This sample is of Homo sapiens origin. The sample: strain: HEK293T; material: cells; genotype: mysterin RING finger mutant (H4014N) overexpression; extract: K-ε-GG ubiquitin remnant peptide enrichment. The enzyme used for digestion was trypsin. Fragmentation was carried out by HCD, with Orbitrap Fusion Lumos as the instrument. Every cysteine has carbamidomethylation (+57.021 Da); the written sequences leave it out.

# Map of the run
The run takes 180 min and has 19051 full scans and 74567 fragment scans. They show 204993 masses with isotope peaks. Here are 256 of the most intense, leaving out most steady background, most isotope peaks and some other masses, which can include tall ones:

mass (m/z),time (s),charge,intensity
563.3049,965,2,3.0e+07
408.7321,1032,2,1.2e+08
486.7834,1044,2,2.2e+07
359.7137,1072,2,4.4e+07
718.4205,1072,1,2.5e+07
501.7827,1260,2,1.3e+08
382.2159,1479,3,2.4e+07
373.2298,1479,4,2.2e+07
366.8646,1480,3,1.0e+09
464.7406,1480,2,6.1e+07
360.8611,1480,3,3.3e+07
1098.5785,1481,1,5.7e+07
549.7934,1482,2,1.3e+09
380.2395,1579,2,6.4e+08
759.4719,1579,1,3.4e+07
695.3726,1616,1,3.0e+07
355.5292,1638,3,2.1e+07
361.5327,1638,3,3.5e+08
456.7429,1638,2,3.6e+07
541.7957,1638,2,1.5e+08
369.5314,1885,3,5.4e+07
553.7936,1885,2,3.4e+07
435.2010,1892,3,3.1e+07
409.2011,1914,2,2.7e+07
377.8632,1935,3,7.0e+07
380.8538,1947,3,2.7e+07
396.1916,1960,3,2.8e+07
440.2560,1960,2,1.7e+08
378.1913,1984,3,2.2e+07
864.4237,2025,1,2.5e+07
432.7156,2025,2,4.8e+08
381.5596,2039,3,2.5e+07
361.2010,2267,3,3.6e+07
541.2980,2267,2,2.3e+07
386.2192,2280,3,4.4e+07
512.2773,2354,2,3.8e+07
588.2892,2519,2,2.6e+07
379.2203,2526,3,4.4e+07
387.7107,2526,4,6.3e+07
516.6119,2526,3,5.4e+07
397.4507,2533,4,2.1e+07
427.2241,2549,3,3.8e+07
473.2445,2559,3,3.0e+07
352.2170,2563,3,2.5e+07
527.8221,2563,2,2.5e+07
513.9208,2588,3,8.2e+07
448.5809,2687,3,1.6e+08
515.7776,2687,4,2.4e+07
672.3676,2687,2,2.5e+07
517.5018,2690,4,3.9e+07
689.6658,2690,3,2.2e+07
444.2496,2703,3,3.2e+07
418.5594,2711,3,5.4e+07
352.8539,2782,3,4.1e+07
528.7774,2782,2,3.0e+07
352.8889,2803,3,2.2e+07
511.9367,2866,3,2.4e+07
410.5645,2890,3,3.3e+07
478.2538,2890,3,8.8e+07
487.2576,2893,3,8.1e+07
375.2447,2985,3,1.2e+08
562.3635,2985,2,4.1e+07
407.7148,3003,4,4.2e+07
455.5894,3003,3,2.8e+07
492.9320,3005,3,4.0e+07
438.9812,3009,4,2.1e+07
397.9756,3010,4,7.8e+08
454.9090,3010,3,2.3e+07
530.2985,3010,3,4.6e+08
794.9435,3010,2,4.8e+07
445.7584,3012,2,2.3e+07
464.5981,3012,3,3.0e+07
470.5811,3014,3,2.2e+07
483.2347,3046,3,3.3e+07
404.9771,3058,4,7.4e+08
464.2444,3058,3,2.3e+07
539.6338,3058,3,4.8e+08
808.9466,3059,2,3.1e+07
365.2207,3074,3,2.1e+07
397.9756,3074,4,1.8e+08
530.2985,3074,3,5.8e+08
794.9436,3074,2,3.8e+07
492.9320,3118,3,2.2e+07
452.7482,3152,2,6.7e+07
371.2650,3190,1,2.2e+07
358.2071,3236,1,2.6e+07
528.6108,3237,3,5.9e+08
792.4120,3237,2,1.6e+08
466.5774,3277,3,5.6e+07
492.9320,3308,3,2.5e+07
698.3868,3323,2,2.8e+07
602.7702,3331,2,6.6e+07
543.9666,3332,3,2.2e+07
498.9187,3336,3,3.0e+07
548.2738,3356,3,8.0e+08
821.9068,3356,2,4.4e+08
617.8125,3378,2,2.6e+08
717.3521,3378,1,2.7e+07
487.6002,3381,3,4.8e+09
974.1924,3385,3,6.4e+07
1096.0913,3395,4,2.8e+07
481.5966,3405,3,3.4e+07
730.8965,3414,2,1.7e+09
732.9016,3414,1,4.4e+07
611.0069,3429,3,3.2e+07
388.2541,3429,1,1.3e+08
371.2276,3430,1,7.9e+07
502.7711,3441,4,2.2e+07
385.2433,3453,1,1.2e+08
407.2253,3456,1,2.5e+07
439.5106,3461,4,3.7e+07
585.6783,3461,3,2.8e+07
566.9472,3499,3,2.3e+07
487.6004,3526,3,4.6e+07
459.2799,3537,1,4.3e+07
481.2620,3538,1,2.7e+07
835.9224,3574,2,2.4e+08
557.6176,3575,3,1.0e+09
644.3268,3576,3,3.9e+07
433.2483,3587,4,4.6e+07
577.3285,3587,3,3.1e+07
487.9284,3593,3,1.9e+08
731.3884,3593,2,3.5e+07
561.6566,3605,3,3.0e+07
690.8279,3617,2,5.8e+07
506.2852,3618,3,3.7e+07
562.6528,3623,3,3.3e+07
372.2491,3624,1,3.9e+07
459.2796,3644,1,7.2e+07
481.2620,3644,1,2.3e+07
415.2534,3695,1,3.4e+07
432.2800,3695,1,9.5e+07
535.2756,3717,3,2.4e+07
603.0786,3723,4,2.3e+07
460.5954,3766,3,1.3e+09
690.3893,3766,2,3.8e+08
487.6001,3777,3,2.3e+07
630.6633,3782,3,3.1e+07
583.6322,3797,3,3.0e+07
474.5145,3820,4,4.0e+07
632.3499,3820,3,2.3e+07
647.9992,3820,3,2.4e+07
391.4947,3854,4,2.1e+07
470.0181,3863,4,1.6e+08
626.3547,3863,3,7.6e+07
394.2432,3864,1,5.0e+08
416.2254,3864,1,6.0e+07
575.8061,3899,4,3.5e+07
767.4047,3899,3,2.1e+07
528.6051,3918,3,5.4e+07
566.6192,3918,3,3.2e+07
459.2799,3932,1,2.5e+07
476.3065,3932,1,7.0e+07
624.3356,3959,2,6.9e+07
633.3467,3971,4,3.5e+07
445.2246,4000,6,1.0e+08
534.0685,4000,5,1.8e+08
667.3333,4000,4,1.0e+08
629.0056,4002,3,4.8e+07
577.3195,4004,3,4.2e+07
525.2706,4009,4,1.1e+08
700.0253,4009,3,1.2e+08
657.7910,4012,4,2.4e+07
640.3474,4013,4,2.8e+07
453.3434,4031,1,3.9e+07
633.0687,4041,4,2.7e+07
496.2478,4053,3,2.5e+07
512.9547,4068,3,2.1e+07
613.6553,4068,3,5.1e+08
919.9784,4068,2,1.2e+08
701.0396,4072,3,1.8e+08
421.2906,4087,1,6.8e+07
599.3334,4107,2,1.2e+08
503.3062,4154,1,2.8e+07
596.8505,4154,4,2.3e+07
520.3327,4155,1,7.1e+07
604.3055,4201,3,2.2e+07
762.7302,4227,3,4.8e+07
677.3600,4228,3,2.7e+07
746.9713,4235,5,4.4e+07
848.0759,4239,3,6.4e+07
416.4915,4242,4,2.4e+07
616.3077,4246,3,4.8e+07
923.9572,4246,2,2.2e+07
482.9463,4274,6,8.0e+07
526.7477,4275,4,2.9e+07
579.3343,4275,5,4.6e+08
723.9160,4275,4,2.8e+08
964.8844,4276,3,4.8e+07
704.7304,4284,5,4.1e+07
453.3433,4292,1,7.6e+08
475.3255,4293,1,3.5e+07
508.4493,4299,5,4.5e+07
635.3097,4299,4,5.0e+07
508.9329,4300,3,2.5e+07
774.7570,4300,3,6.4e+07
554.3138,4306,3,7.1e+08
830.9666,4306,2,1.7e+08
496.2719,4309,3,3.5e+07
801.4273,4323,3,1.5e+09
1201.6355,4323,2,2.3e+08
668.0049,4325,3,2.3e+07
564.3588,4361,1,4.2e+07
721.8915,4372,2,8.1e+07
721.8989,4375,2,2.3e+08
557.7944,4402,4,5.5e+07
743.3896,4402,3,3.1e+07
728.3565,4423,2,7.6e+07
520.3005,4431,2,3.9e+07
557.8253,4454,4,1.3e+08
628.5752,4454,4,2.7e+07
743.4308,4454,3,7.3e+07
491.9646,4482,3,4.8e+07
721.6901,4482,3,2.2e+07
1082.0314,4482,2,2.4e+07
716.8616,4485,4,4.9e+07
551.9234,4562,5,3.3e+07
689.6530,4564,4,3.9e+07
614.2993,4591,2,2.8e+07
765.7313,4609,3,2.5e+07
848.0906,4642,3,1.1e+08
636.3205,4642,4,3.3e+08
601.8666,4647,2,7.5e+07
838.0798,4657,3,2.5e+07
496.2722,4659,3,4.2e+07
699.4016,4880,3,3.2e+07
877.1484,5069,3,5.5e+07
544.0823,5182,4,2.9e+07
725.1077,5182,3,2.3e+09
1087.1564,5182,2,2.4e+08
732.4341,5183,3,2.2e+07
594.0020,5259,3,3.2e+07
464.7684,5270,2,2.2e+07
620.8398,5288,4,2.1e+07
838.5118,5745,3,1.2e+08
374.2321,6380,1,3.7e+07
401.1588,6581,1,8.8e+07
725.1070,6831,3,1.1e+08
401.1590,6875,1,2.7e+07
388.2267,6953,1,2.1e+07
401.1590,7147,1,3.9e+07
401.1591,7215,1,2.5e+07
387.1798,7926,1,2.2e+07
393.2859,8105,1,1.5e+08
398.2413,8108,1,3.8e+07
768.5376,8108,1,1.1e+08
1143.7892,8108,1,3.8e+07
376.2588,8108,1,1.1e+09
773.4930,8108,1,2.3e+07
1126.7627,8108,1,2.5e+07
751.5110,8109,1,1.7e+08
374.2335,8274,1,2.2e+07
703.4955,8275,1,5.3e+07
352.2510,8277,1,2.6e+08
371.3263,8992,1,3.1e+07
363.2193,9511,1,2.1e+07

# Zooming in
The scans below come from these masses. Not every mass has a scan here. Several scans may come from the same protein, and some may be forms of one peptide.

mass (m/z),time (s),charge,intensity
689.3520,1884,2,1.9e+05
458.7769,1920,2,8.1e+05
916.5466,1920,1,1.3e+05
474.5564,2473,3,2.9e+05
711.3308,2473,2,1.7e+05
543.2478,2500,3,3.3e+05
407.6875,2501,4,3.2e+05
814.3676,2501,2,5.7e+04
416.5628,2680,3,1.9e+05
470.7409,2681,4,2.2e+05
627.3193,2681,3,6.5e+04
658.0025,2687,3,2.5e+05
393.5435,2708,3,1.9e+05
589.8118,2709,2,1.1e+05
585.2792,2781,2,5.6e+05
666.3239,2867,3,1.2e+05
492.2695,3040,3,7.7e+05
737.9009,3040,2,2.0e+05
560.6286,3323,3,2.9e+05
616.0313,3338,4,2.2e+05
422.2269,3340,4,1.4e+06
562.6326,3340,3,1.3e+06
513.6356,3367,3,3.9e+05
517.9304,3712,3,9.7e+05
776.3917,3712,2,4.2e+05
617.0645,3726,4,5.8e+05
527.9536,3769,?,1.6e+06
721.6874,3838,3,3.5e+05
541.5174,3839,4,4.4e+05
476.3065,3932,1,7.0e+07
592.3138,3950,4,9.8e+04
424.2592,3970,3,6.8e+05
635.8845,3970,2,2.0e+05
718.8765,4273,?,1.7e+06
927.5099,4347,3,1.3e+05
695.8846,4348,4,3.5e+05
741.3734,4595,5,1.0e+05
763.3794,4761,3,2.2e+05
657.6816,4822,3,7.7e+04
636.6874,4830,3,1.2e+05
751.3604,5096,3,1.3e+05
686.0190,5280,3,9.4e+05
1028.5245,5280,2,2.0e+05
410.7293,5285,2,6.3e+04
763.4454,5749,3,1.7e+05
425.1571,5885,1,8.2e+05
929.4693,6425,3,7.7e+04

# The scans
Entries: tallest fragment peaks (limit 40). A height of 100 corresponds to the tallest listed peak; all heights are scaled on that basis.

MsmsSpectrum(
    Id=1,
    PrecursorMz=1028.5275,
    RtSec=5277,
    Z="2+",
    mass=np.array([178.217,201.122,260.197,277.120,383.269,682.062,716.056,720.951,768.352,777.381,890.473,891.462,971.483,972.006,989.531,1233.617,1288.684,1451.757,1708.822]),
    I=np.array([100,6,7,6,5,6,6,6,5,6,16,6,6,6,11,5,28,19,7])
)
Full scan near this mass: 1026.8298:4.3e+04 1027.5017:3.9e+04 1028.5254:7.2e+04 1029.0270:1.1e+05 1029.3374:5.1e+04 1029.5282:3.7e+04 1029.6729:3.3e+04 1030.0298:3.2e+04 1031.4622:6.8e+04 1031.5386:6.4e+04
Candidate peptides: {"SLFEQYGK[+114.0429]VLECDIIK": "90%"}
Fragment assignments:
- y10, 1288.684
- y11, 1451.757
- y7, 890.473
- y8, 989.531
- y2, 260.197
- y6, 777.381
- b2, 201.122
- b6, 768.352

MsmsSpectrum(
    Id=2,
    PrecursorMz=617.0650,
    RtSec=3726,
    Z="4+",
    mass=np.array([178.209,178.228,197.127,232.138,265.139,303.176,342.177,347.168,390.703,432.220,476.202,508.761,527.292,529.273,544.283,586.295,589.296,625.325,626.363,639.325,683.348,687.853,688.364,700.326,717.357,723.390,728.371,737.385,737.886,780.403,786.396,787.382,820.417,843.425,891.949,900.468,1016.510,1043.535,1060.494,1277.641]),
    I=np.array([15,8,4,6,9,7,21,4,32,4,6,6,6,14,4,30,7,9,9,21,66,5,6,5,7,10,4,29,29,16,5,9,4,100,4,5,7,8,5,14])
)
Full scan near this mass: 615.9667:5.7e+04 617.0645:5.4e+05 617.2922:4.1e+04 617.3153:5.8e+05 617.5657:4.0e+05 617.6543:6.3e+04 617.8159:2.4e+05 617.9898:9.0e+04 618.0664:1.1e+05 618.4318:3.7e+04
Candidate peptides: {"GRAELVCLSGPHPVPDPPGPEGAR": "99%"}
Fragment assignments:
- b16++, 843.425
- y7, 683.348
- y8++, 390.703
- y6, 586.295
- b14++ isotope, 737.886
- b14++, 737.385
- b12++, 639.325
- y7++, 342.177
- y8, 780.403
- y5, 529.273
- b12, 1277.641
- b6, 626.363
- y5++, 265.139
- b10, 1043.535
- y3, 303.176
- b5, 527.292
- b13++, 687.853
- b7, 786.396
- b17++, 891.949
- internal PV, 197.127
- y4, 432.220

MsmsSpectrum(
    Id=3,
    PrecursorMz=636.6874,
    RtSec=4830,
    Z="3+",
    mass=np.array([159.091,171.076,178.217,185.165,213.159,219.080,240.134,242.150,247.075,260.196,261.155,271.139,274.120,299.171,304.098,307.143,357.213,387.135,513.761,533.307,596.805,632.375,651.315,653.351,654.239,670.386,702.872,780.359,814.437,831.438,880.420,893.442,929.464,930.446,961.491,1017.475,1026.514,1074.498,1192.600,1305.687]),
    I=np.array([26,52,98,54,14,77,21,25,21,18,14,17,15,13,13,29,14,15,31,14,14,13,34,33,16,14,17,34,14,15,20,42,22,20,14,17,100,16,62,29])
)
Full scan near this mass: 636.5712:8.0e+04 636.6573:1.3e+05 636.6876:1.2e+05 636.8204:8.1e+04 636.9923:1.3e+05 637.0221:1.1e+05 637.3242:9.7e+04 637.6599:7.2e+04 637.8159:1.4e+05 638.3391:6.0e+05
Candidate peptides: {"LVSK[+114.0429]IQVPDYYDIIK": "90%"}
Fragment assignments:
- y8, 1026.514
- a2, 185.165
- y8++, 513.761
- y7, 929.464
- y2, 260.196
- internal PDYYD, 654.239
- y6, 814.437
- b2, 213.159

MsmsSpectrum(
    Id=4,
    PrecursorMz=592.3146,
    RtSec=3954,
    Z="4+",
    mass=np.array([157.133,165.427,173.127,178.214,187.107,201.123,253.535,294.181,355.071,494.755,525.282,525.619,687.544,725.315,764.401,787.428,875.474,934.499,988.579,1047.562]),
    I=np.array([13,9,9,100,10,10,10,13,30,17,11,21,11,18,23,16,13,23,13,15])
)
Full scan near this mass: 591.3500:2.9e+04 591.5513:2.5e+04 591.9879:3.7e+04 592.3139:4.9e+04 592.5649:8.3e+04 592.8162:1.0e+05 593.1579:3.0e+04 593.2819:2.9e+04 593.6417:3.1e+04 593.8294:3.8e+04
Candidate peptides: {"LAYKQEEQSK[+114.0429]LGIFENLNK": "30%", "LAYK[+114.0429]QEEQSKLGIFENLNK": "30%"}
Fragment assignments (top candidate):
- y6, 764.401
- y8, 934.499
- y9, 1047.562
- b14++, 875.474
- a2, 157.133

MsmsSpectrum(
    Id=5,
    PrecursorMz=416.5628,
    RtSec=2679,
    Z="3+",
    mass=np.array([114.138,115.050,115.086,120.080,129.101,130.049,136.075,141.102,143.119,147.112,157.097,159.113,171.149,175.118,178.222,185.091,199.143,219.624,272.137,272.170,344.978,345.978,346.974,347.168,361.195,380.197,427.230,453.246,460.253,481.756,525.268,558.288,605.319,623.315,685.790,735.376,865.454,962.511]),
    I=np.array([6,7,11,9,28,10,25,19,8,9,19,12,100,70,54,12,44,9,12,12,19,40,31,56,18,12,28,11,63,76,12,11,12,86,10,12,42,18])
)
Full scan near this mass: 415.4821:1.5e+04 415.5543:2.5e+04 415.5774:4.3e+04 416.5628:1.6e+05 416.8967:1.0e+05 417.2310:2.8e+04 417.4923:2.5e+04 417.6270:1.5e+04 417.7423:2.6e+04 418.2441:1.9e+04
Candidate peptides: {"VVSPK[+114.0429]YLGDR": "99%"}
Fragment assignments:
- a2, 171.149
- y5, 623.315
- y7++, 481.756
- y1, 175.118
- y4, 460.253
- y3, 347.168
- b2, 199.143
- y6, 865.454
- internal SPK[+114.0429], 427.230
- imm(Y), 136.075
- internal SP-CO, 157.097
- y7, 962.511
- y2-H2O, 272.137
- y8++, 525.268
- internal SP, 185.091

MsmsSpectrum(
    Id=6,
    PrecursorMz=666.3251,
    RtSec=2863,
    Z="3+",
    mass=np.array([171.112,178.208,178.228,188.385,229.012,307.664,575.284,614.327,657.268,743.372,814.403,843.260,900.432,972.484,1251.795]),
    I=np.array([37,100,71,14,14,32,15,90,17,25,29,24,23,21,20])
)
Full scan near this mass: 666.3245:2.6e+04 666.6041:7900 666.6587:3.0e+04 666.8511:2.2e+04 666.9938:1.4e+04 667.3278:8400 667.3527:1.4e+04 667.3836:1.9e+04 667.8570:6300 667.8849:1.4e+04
Candidate peptides: {"TPPDSVK[+114.0429]DASAAEPAAAER": "60%"}
Fragment assignments:
- y6, 614.327
- a2, 171.112
- y6++, 307.664
- y8, 814.403
- y7, 743.372
- y10, 972.484

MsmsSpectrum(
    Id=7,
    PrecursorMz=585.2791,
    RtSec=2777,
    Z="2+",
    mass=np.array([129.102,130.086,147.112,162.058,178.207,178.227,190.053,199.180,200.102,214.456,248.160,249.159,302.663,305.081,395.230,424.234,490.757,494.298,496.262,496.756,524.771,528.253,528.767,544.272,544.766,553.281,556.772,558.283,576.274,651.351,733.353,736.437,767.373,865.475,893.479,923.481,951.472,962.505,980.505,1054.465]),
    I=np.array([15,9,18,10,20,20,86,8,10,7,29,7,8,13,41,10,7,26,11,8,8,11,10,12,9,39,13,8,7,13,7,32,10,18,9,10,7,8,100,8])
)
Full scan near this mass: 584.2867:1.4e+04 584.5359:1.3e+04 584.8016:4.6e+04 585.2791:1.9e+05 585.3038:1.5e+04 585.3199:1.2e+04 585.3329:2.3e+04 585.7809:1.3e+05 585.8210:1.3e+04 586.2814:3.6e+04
Candidate peptides: {"[+42.0106]-M[+15.9949]DEK[+114.0429]VFTK": "99%"}
Fragment assignments:
- y7, 980.505
- b1, 190.053
- y3, 395.230
- prec-CH4SO++, 553.281
- y5, 736.437
- y2, 248.160
- y4, 494.298
- y1, 147.112
- y6, 865.475
- y1-H2O, 129.102
- b2, 305.081
- a1, 162.058
- y6-H2O++, 424.234
- y1-NH3, 130.086
- y7-H2O, 962.505
- prec-H2O++, 576.274
- y7++, 490.757

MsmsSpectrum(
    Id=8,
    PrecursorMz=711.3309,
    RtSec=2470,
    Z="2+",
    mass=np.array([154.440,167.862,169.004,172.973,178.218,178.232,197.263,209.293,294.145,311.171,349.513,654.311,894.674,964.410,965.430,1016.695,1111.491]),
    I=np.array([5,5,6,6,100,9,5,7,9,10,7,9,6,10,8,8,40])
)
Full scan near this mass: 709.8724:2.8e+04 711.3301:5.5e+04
Candidate peptides: {"NPVFDDEEK[+114.0429]SK": "75%", "NPVFDDEEKSK[+114.0429]": "15%"}
Fragment assignments (top candidate):
- y8, 1111.491
- y7, 964.410
- b3, 311.171
- y10++, 654.311
- b3-NH3, 294.145

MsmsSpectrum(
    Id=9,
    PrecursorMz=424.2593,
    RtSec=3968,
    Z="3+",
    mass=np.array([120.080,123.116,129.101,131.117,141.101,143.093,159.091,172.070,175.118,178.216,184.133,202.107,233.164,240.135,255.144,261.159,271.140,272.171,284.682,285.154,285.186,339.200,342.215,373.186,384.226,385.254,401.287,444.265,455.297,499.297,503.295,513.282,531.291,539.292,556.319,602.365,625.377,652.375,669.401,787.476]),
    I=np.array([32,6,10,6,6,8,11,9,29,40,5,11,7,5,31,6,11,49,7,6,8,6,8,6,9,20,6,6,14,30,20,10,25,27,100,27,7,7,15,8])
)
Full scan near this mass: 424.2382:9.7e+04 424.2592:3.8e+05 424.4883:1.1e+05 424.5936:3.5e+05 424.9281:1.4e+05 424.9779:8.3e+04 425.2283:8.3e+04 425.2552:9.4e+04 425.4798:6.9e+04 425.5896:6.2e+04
Candidate peptides: {"VK[+114.0429]LFIGNLPR": "99%"}
Fragment assignments:
- y5, 556.319
- y2, 272.171
- imm(F), 120.080
- y2-NH3, 255.144
- y4, 499.297
- y1, 175.118
- y5-NH3, 539.292
- b4, 602.365
- internal K[+114.0429]LF, 503.295
- y3, 385.254
- y6, 669.401
- b3, 455.297
- internal GN, 172.070
- b2, 342.215
- internal LF-CO, 233.164
- y6-NH3, 652.375
- internal IGN, 285.154
- internal LF, 261.159

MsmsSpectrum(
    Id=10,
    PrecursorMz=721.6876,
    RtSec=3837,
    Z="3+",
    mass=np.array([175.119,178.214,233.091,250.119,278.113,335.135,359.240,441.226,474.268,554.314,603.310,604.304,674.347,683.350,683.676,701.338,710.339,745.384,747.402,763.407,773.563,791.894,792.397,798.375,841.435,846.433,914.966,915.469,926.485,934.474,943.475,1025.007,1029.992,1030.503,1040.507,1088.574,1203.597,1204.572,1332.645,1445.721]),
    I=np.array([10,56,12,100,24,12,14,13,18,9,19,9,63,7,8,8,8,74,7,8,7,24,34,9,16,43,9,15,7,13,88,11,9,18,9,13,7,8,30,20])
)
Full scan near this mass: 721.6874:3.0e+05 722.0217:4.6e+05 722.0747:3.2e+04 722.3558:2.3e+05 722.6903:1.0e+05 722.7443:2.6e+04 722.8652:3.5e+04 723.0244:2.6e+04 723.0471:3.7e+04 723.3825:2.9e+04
Candidate peptides: {"NYGFVHIEDK[+114.0429]TAAEDAIR": "99%"}
Fragment assignments:
- a2, 250.119
- y16++, 943.475
- y7, 745.384
- y6, 674.347
- y8, 846.433
- y13++ isotope, 792.397
- y11, 1332.645
- y13++, 791.894
- b2, 278.113
- y12, 1445.721
- y5, 603.310
- y4, 474.268
- y14++, 841.435
- y15++ isotope, 915.469
- y3, 359.240
- y9, 1088.574
- internal GFVH, 441.226
- y16-H2O++, 934.474
- b3, 335.135
- y17++, 1025.007
- y1, 175.119
- y15++, 914.966
- y17+++, 683.676
- y10, 1203.597

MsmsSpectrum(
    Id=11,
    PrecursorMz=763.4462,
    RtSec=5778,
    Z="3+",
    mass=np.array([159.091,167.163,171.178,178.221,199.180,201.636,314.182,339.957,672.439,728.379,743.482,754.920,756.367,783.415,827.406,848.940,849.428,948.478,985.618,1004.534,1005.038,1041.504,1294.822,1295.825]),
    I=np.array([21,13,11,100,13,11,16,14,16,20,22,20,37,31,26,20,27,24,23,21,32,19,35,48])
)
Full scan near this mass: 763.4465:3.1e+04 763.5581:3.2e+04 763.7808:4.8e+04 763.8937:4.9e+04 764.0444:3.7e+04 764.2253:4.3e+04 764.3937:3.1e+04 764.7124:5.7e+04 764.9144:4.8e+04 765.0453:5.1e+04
Candidate peptides: {"LLNQPNQWPLVK[+114.0429]ATIGLIR": "60%"}
Fragment assignments:
- y11 isotope, 1295.825
- y11, 1294.822
- y8, 985.618
- y7, 743.482
- imm(W), 159.091
- y6, 672.439
- a2, 199.180

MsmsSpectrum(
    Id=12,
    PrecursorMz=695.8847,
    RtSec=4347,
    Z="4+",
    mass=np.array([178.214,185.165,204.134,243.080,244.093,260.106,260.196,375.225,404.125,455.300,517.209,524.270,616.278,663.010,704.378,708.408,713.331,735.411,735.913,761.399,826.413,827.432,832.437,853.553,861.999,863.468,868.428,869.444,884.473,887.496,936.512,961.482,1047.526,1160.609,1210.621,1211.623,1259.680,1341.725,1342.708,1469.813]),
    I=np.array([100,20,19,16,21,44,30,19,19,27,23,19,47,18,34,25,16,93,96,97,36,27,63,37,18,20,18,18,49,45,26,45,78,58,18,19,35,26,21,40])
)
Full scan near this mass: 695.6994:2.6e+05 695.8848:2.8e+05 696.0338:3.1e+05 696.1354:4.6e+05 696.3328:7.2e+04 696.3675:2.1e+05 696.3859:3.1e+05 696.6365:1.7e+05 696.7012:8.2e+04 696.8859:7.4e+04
Candidate peptides: {"VLK[+114.0429]VLSVCPSNKPAIVEAGGMQALGK": "90%"}
Fragment assignments:
- y8, 761.399
- y15++ isotope, 735.913
- y15++, 735.411
- y9, 832.437
- y18++, 884.473
- y10, 961.482
- y15, 1469.813
- b7, 853.553
- y7, 704.378
- y17-NH3++, 827.432
- b3, 455.300
- y14, 1341.725
- a2, 185.165
- y2, 204.134

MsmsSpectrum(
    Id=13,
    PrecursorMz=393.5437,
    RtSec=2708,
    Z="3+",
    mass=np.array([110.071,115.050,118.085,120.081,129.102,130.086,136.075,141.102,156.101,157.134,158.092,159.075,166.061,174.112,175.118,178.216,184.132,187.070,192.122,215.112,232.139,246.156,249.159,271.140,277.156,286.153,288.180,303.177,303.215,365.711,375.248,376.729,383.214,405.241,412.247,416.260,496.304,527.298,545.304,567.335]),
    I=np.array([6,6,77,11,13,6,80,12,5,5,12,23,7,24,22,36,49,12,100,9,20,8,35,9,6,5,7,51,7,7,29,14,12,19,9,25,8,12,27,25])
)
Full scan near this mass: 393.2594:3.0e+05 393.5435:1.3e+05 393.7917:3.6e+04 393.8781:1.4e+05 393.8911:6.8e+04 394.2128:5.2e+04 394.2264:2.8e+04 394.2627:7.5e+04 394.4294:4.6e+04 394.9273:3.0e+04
Candidate peptides: {"YLDK[+114.0429]ELAGR": "99%"}
Fragment assignments:
- imm(Y), 136.075
- y3, 303.177
- a2, 249.159
- y5, 545.304
- y4, 416.260
- y1, 175.118
- y2, 232.139
- y1-NH3, 158.092
- y5-H2O, 527.298
- y2-NH3, 215.112
- b2, 277.156
- y3-NH3, 286.153

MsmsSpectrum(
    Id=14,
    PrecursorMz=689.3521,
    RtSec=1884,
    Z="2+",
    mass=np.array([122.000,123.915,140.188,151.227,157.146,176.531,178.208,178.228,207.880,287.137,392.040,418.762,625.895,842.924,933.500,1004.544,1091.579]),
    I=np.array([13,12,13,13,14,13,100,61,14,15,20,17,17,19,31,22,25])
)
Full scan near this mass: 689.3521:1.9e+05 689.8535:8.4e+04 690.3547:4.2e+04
Candidate peptides: {"TGQSADSGTIK[+114.0429]AK": "75%", "TGQSADSGTIKAK[+114.0429]": "15%"}
Fragment assignments (top candidate):
- y8, 933.500
- y10, 1091.579
- y9, 1004.544
- b3, 287.137

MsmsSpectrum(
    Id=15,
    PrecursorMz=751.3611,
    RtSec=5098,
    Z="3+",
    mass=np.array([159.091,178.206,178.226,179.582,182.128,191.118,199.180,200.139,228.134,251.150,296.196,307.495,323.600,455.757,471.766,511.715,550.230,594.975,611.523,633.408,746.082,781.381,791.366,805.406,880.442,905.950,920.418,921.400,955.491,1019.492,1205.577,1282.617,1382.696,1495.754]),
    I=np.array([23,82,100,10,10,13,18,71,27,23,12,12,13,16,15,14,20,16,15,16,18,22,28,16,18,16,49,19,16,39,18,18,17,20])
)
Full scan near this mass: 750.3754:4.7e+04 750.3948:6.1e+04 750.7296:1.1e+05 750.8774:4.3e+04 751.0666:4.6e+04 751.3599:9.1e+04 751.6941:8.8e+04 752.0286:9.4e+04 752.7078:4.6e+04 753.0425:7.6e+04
Candidate peptides: {"AFTK[+114.0429]ELDQWVEQLNECK": "90%"}
Fragment assignments:
- y7, 920.418
- y8, 1019.492
- y6, 791.366
- imm(W), 159.091
- y12++, 781.381
- y4, 550.230
- y9, 1205.577
- a2, 191.118

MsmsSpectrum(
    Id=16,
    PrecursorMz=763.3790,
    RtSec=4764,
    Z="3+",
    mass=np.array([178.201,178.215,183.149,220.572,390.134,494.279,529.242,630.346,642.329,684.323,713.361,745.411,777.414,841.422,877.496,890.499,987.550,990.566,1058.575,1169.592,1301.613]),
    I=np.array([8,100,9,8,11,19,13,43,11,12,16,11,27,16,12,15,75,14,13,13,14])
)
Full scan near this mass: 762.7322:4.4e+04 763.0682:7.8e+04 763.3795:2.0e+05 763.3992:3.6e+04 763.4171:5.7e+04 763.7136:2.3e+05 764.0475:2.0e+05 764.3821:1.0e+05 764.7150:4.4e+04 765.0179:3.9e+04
Candidate peptides: {"DGNK[+114.0429]LAQMEEAPLFPGESIK": "90%"}
Fragment assignments:
- y9, 987.550
- y6, 630.346
- y7, 777.414
- y9++, 494.279
- b7, 841.422
- b6, 713.361
- y8, 890.499
- b4, 529.242
- y10, 1058.575
- b5, 642.329
- internal MEE, 390.134

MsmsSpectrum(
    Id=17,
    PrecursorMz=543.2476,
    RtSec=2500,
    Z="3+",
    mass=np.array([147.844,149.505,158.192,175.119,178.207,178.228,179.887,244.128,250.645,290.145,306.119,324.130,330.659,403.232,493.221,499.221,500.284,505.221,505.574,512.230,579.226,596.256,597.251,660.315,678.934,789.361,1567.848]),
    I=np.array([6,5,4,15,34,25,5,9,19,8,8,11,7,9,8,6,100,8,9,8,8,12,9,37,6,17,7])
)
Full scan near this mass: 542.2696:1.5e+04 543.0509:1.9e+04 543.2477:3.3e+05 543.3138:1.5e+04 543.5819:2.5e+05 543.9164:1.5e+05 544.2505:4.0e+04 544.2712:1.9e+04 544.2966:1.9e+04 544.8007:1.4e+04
Candidate peptides: {"EGHWSK[+114.0429]ECPIDR": "99%"}
Fragment assignments:
- y4, 500.284
- y5, 660.315
- y4++, 250.645
- y6, 789.361
- y1, 175.119
- b3, 324.130
- y3, 403.232
- b5, 597.251
- y2, 290.145
- b3-H2O, 306.119
- b5-H2O, 579.226
- y5++, 330.659

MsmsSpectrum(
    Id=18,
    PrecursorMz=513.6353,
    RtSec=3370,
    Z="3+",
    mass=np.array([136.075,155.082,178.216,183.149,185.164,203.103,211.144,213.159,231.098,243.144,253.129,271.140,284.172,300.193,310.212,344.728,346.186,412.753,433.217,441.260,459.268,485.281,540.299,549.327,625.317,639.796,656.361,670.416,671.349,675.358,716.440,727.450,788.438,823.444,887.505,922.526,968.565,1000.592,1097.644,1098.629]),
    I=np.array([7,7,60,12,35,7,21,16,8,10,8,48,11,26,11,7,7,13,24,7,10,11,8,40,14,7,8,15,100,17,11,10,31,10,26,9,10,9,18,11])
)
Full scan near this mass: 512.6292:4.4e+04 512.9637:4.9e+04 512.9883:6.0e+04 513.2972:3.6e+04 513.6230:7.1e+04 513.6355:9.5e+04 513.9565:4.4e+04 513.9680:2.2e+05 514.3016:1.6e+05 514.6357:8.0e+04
Candidate peptides: unknown

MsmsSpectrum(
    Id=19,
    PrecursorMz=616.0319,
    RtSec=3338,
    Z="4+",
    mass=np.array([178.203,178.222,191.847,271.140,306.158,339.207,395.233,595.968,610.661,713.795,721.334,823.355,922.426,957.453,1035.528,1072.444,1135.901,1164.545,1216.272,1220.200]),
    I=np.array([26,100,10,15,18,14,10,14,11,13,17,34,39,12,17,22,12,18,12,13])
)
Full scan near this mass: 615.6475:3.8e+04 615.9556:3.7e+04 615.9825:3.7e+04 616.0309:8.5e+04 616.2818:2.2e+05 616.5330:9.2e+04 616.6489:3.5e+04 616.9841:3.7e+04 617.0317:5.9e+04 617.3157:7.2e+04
Candidate peptides: {"IGAQSHGDNSCGIEIVCK[+114.0429]DMR": "90%"}
Fragment assignments:
- y6, 922.426
- y5, 823.355
- y2, 306.158
- y8, 1164.545
- b14++, 713.795

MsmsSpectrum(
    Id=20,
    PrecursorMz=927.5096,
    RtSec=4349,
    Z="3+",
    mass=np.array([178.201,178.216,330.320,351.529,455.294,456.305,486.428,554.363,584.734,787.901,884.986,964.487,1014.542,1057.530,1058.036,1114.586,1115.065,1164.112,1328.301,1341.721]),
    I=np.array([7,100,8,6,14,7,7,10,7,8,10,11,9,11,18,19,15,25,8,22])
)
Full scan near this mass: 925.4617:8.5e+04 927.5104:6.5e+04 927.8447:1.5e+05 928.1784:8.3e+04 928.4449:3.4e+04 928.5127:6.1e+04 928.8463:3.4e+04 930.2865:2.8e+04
Candidate peptides: {"VLK[+114.0429]VLSVCPSNKPAIVEAGGMQALGK": "60%"}
Fragment assignments:
- y14, 1341.721
- y21++ isotope, 1058.036
- b3, 455.294
- y19++, 964.487
- y21++, 1057.530
- b4, 554.363

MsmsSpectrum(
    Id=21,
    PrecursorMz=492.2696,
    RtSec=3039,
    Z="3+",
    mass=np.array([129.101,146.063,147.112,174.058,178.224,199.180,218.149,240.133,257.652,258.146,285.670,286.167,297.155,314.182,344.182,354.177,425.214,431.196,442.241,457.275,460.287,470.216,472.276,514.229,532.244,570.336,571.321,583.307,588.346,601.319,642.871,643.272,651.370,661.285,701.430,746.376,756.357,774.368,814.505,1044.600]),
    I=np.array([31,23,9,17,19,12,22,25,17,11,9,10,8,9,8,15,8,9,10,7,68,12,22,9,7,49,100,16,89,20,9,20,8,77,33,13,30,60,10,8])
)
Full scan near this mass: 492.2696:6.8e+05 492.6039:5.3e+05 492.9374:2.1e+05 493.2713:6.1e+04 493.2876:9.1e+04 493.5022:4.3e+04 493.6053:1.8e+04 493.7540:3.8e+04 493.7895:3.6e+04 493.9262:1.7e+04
Candidate peptides: {"[+42.0106]-MEKTELIQK[+114.0429]AK": "99%"}
Fragment assignments:
- y4-NH3, 571.321
- y4, 588.346
- b5, 661.285
- y3, 460.287
- b6, 774.368
- y4-H2O, 570.336
- y5, 701.430
- y1-H2O, 129.101
- b6-H2O, 756.357
- internal EK-H2O, 240.133
- a1, 146.063
- y7++, 472.276
- y2, 218.149
- b5-H2O, 643.272
- b1, 174.058
- a6, 746.376
- internal EK, 258.146
- internal QK[+114.0429]A, 442.241
- y4-NH3++, 286.167
- y6, 814.505
- y1, 147.112
- internal K[+114.0429]A, 314.182
- b4-H2O, 514.229
- b3, 431.196
- internal TEL, 344.182
- y10++, 651.370
- y8, 1044.600
- b4, 532.244

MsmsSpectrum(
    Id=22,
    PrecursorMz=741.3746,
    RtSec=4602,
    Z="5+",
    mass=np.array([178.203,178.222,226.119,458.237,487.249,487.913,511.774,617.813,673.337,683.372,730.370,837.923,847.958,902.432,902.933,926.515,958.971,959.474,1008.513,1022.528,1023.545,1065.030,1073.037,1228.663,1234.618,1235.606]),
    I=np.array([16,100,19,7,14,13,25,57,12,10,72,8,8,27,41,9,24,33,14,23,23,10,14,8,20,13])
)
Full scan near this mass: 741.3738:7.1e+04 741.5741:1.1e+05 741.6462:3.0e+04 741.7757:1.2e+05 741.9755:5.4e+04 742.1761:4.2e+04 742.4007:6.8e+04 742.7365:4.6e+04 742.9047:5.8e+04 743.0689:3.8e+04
Candidate peptides: {"RPPLK[+114.0429]EFFVDDSEEIVEVPQPDPNQPKPEGR": "90%"}
Fragment assignments:
- y13++, 730.370
- y11++, 617.813
- b14++ isotope, 902.933
- b15++ isotope, 959.474
- b14++, 902.432
- y9++, 511.774
- b15++, 958.971
- y9, 1022.528
- y11, 1234.618
- internal PQ, 226.119
- b16++, 1008.513
- y13+++, 487.249
- b17++, 1073.037
- y12-NH3++, 673.337
- b13++, 837.923
- y4, 458.237

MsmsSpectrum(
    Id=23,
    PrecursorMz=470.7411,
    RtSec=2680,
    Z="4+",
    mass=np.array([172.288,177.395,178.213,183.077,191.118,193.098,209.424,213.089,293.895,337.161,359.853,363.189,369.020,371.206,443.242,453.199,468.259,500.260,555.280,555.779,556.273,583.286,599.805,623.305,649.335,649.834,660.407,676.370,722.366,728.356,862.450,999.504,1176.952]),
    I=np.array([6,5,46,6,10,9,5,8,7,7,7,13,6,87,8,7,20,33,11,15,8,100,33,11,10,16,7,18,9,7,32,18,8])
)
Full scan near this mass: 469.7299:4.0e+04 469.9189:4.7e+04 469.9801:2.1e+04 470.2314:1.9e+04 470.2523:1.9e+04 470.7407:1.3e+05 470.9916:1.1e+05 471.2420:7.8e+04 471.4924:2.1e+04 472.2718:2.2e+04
Candidate peptides: {"RVDPDVAQHWAK[+114.0429]SEK": "98%"}
Fragment assignments:
- b5, 583.286
- b3, 371.206
- y7++, 500.260
- y9++, 599.805
- y6, 862.450
- b4, 468.259
- y5, 676.370
- y7, 999.504
- y8-NH3++, 555.779
- y3, 363.189
- y8-H2O++, 555.280
- y10++, 649.335
- internal DP, 213.089
- internal AQH, 337.161

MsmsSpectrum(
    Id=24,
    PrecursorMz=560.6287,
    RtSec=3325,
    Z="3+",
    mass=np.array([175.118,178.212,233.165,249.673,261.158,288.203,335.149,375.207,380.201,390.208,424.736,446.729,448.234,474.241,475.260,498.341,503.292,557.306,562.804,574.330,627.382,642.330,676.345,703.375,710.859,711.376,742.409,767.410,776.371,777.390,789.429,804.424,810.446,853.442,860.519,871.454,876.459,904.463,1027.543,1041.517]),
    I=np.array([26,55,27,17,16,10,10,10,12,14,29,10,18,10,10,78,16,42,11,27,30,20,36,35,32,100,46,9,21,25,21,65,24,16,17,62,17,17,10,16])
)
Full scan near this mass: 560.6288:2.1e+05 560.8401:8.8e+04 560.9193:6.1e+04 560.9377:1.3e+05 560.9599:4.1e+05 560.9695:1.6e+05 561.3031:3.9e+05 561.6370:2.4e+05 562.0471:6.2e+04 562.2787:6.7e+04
Candidate peptides: {"K[+114.0429]SGKDFVTEALQSR": "50%", "KSGK[+114.0429]DFVTEALQSR": "45%"}
Fragment assignments (top candidate):
- y7, 804.424
- y5-NH3, 557.306
- y6, 703.375
- y13-NH3++, 710.859
- y5, 574.330
- y1, 175.118
- b6, 777.390
- b7, 876.459
- y4, 503.292
- y3, 390.208

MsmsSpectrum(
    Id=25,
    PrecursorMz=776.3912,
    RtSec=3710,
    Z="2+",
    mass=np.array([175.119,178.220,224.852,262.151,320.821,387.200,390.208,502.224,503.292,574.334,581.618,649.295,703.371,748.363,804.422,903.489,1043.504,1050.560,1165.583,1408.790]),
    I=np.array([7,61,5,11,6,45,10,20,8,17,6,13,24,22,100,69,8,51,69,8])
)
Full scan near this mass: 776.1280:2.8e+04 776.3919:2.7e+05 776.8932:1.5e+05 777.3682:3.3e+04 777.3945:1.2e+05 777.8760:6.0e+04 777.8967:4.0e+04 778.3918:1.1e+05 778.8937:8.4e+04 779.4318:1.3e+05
Candidate peptides: {"SGK[+114.0429]DFVTEALQSR": "99%"}
Fragment assignments:
- y7, 804.422
- y10, 1165.583
- y8, 903.489
- y9, 1050.560
- b3, 387.200
- y6, 703.371
- b6, 748.363
- b4, 502.224
- y5, 574.334
- b5, 649.295
- y2, 262.151
- y3, 390.208
- y4, 503.292
- y1, 175.119

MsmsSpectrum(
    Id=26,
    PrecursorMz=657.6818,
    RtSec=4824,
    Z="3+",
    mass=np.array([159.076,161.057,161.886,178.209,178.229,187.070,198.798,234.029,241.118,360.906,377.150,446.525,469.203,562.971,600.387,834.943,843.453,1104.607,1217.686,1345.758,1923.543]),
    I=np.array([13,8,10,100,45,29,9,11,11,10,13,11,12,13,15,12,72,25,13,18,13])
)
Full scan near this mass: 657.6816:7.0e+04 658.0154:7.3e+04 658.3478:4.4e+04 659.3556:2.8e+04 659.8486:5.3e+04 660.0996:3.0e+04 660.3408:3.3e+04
Candidate peptides: {"DAVPDQQLDFK[+114.0429]QLLAR": "90%"}
Fragment assignments:
- y13++, 843.453
- b2, 187.070
- y8, 1104.607
- y10, 1345.758
- y5, 600.387
- y9, 1217.686
- a2, 159.076
- internal PDQQ, 469.203
- y13-NH3++, 834.943

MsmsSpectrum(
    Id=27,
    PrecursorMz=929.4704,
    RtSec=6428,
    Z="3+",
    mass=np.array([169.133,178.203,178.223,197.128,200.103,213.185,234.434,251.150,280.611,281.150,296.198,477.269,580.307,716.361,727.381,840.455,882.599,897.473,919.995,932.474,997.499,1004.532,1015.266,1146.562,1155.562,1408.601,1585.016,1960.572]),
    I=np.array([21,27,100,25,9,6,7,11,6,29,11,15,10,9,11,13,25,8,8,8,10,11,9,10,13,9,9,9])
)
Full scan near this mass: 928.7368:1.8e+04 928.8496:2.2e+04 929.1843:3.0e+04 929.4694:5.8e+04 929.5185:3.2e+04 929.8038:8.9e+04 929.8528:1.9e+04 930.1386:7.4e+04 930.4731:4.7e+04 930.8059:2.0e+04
Candidate peptides: {"LHISEFLYDK[+114.0429]ALTFAETSEPVVY": "90%"}
Fragment assignments:
- y2, 281.150
- y4, 477.269
- b7, 840.455
- b19++, 1155.562
- b2, 251.150
- internal PVV, 296.198
- b6, 727.381
- b19-H2O++, 1146.562
- b5, 580.307
- b11++, 716.361
- b15++, 932.474

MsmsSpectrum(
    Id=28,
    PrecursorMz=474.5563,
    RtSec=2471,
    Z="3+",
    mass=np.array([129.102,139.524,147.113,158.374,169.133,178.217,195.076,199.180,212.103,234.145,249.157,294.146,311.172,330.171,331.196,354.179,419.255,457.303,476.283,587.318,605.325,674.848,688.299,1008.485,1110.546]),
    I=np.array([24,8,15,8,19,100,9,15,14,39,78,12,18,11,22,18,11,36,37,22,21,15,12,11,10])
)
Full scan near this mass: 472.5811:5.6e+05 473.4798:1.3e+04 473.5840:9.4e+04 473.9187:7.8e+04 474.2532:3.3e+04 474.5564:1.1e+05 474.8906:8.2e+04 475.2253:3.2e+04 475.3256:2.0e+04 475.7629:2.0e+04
Candidate peptides: {"NPVFDDEEK[+114.0429]SK": "99%"}
Fragment assignments:
- y2, 234.145
- y3, 476.283
- y1-H2O, 129.102
- y4-H2O, 587.318
- y4, 605.325
- b3, 311.172
- y1, 147.113
- b2, 212.103
- b3-NH3, 294.146
- b6, 688.299
- b2-NH3, 195.076

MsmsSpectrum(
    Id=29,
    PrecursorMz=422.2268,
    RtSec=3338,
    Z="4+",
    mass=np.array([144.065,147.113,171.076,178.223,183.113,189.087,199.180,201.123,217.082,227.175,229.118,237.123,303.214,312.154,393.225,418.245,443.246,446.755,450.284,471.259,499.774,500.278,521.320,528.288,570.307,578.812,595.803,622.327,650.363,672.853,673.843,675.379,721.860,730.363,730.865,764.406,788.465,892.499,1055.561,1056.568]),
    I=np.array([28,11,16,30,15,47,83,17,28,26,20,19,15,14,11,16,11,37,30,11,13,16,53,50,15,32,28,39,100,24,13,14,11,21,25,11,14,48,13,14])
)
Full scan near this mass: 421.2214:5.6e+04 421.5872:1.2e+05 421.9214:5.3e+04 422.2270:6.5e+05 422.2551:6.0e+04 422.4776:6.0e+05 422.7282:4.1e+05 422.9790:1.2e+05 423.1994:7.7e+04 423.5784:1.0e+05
Candidate peptides: {"LLDTSTYK[+114.0429]EAFRK": "99%"}
Fragment assignments:
- y5, 650.363
- a2, 199.180
- y4, 521.320
- y7++, 528.288
- y6, 892.499
- internal TS, 189.087
- y9++, 622.327
- y6++, 446.755
- y8++, 578.812
- y3, 450.284
- internal DT, 217.082
- b2, 227.175
- y11++ isotope, 730.865
- y10++, 672.853
- y11++, 730.363
- internal LD, 229.118
- internal LD-CO, 201.123
- internal TS-H2O, 171.076
- y2, 303.214
- y8-NH3++, 570.307
- y7 isotope, 1056.568
- y7, 1055.561
- y1, 147.113
- y11-NH3++, 721.860
- b4, 443.246

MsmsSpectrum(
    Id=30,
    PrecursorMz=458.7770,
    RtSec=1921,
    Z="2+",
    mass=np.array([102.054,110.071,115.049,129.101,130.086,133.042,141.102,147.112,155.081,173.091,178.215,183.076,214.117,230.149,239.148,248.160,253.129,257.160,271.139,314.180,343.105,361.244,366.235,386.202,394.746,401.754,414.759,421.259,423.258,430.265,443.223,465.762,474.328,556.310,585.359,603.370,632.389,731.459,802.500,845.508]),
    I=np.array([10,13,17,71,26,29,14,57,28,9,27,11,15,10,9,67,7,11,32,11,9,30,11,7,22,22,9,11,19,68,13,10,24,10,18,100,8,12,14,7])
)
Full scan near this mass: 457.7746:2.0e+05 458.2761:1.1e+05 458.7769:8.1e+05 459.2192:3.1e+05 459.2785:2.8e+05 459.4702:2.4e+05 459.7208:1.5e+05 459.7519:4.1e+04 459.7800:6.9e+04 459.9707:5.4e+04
Candidate peptides: {"AK[+114.0429]EILTK": "99%"}
Fragment assignments:
- y5, 603.370
- y1-H2O, 129.101
- y2, 248.160
- y1, 147.112
- y3, 361.244
- y1-NH3, 130.086
- y4, 474.328
- y6++, 423.258
- y5-H2O, 585.359
- b3, 443.223
- b2, 314.180
- y2-H2O, 230.149
- b4, 556.310
- imm(E), 102.054
- y6, 845.508

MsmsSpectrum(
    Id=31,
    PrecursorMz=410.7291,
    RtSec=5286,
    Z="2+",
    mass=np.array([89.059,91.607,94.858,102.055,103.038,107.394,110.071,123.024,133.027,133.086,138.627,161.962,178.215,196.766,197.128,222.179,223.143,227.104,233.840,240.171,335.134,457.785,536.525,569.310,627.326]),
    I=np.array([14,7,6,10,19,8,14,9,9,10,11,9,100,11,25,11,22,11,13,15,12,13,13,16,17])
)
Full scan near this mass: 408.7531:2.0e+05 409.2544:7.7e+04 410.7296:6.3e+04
Candidate peptides: no peptide assigned

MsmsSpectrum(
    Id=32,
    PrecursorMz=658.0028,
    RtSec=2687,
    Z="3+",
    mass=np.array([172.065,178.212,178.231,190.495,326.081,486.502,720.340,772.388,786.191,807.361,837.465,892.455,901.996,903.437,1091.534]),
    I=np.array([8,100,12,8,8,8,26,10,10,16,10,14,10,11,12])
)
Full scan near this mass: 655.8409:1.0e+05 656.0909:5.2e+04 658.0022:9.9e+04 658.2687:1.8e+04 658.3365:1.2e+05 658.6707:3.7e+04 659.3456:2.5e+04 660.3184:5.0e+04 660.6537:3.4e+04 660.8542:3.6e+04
Candidate peptides: {"TSTK[+114.0429]LHVGNISPTCTNK": "90%"}
Fragment assignments:
- y6, 720.340
- y7, 807.361
- y15++, 892.455
- y10, 1091.534
- y8-NH3, 903.437

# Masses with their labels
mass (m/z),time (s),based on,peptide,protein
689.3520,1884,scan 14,TGQSADSGTIK[+114.0429]AK (site uncertain),GOPC
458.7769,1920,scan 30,AK[+114.0429]EILTK,PPP2CA (or a close relative)
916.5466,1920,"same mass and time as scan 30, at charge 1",AK[+114.0429]EILTK,PPP2CA (or a close relative)
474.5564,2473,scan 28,NPVFDDEEK[+114.0429]SK,GGA3
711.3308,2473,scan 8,NPVFDDEEK[+114.0429]SK (site uncertain),GGA3
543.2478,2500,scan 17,EGHWSK[+114.0429]ECPIDR,RBM4
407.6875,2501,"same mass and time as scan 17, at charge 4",EGHWSK[+114.0429]ECPIDR,RBM4
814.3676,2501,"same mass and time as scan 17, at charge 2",EGHWSK[+114.0429]ECPIDR,RBM4
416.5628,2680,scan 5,VVSPK[+114.0429]YLGDR,GGA3
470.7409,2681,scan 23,RVDPDVAQHWAK[+114.0429]SEK,NKIRAS2
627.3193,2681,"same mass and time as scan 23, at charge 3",RVDPDVAQHWAK[+114.0429]SEK,NKIRAS2
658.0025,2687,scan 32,TSTK[+114.0429]LHVGNISPTCTNK,RBM4
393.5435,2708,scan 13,YLDK[+114.0429]ELAGR,GOPC
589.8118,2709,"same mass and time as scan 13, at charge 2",YLDK[+114.0429]ELAGR,GOPC
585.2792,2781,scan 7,[+42.0106]-M[+15.9949]DEK[+114.0429]VFTK,PPP2CA
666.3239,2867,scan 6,TPPDSVK[+114.0429]DASAAEPAAAER (uncertain),"ZNHIT2, if the peptide is right"
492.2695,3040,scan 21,[+42.0106]-MEKTELIQK[+114.0429]AK,YWHAQ
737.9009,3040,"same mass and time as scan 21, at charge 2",[+42.0106]-MEKTELIQK[+114.0429]AK,YWHAQ
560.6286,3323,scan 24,K[+114.0429]SGKDFVTEALQSR (site uncertain),PMVK
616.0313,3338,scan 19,IGAQSHGDNSCGIEIVCK[+114.0429]DMR,MTMR1
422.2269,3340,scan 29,LLDTSTYK[+114.0429]EAFRK,PMVK
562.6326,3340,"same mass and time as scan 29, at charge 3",LLDTSTYK[+114.0429]EAFRK,PMVK
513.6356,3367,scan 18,no label,-
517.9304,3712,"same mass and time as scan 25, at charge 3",SGK[+114.0429]DFVTEALQSR,PMVK
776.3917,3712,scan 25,SGK[+114.0429]DFVTEALQSR,PMVK
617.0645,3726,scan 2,GRAELVCLSGPHPVPDPPGPEGAR,OVCA2
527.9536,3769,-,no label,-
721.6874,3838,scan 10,NYGFVHIEDK[+114.0429]TAAEDAIR,RBM4 (or a close relative)
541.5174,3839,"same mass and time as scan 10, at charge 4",NYGFVHIEDK[+114.0429]TAAEDAIR,RBM4 (or a close relative)
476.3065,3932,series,"likely an ethoxylated polymer, one of a series 44.026 Da apart in neutral mass",-
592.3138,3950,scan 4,LAYKQEEQSK[+114.0429]LGIFENLNK (only a guess),"MTMR1, if the peptide is right"
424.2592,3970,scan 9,VK[+114.0429]LFIGNLPR,RBM4 (or a close relative)
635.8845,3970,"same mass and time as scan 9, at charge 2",VK[+114.0429]LFIGNLPR,RBM4 (or a close relative)
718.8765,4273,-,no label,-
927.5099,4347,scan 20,VLK[+114.0429]VLSVCPSNKPAIVEAGGMQALGK (uncertain),"JUP, if the peptide is right"
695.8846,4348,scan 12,VLK[+114.0429]VLSVCPSNKPAIVEAGGMQALGK,JUP
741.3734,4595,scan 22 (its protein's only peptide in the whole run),RPPLK[+114.0429]EFFVDDSEEIVEVPQPDPNQPKPEGR,DIP2B (rests on one peptide)
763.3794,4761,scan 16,DGNK[+114.0429]LAQMEEAPLFPGESIK,MTMR1
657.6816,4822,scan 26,DAVPDQQLDFK[+114.0429]QLLAR,DHX57
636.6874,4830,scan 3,LVSK[+114.0429]IQVPDYYDIIK,BAZ1A
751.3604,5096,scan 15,AFTK[+114.0429]ELDQWVEQLNECK,PPP2CB
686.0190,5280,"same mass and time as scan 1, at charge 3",SLFEQYGK[+114.0429]VLECDIIK,RBM4 (or a close relative)
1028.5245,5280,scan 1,SLFEQYGK[+114.0429]VLECDIIK,RBM4 (or a close relative)
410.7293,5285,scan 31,no label,-
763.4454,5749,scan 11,LLNQPNQWPLVK[+114.0429]ATIGLIR (uncertain),"JUP, if the peptide is right"
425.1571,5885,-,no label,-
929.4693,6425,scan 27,LHISEFLYDK[+114.0429]ALTFAETSEPVVY,DHX57

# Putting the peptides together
- Scans 1, 9, 10, 17 and 32: 5 peptides of RNA-binding protein 4 (RBM4, Q9BWF3). These scans cover residues 2-11, 20-53, 76-92 and 168-179 of its 364 residues. 3 of the peptides could also come from a close relative.
- Scans 5, 8 and 28: 2 peptides of ADP-ribosylation factor-binding protein GGA3 (GGA3, Q9NZ52). These scans cover residues 96-105 and 166-176 of its 723 residues.
- Scans 7 and 30: 2 peptides of Serine/threonine-protein phosphatase 2A catalytic subunit alpha isoform (PPP2CA, P67775). These scans cover residues 1-8 and 35-41 of its 309 residues. 1 of the peptides could also come from a close relative.
- Scans 13 and 14: 2 peptides of Golgi-associated PDZ and coiled-coil motif-containing protein (GOPC, Q9HD26). These scans cover residues 137-149 and 209-217 of its 462 residues.
- Scans 16 and 19: 2 peptides of Phosphatidylinositol-3-phosphate phosphatase MTMR1 (MTMR1, Q13613). These scans cover residues 88-107 and 160-180 of its 665 residues. Scan 4 may belong here too.
- Scans 24, 25 and 29: 3 peptides of Phosphomevalonate kinase (PMVK, Q15126). These scans cover residues 19-32 and 62-74 of its 192 residues.
- Scans 26 and 27: 2 peptides of Putative ATP-dependent RNA helicase DHX57 (DHX57, Q6P158). These scans cover residues 387-409 and 791-806 of its 1386 residues.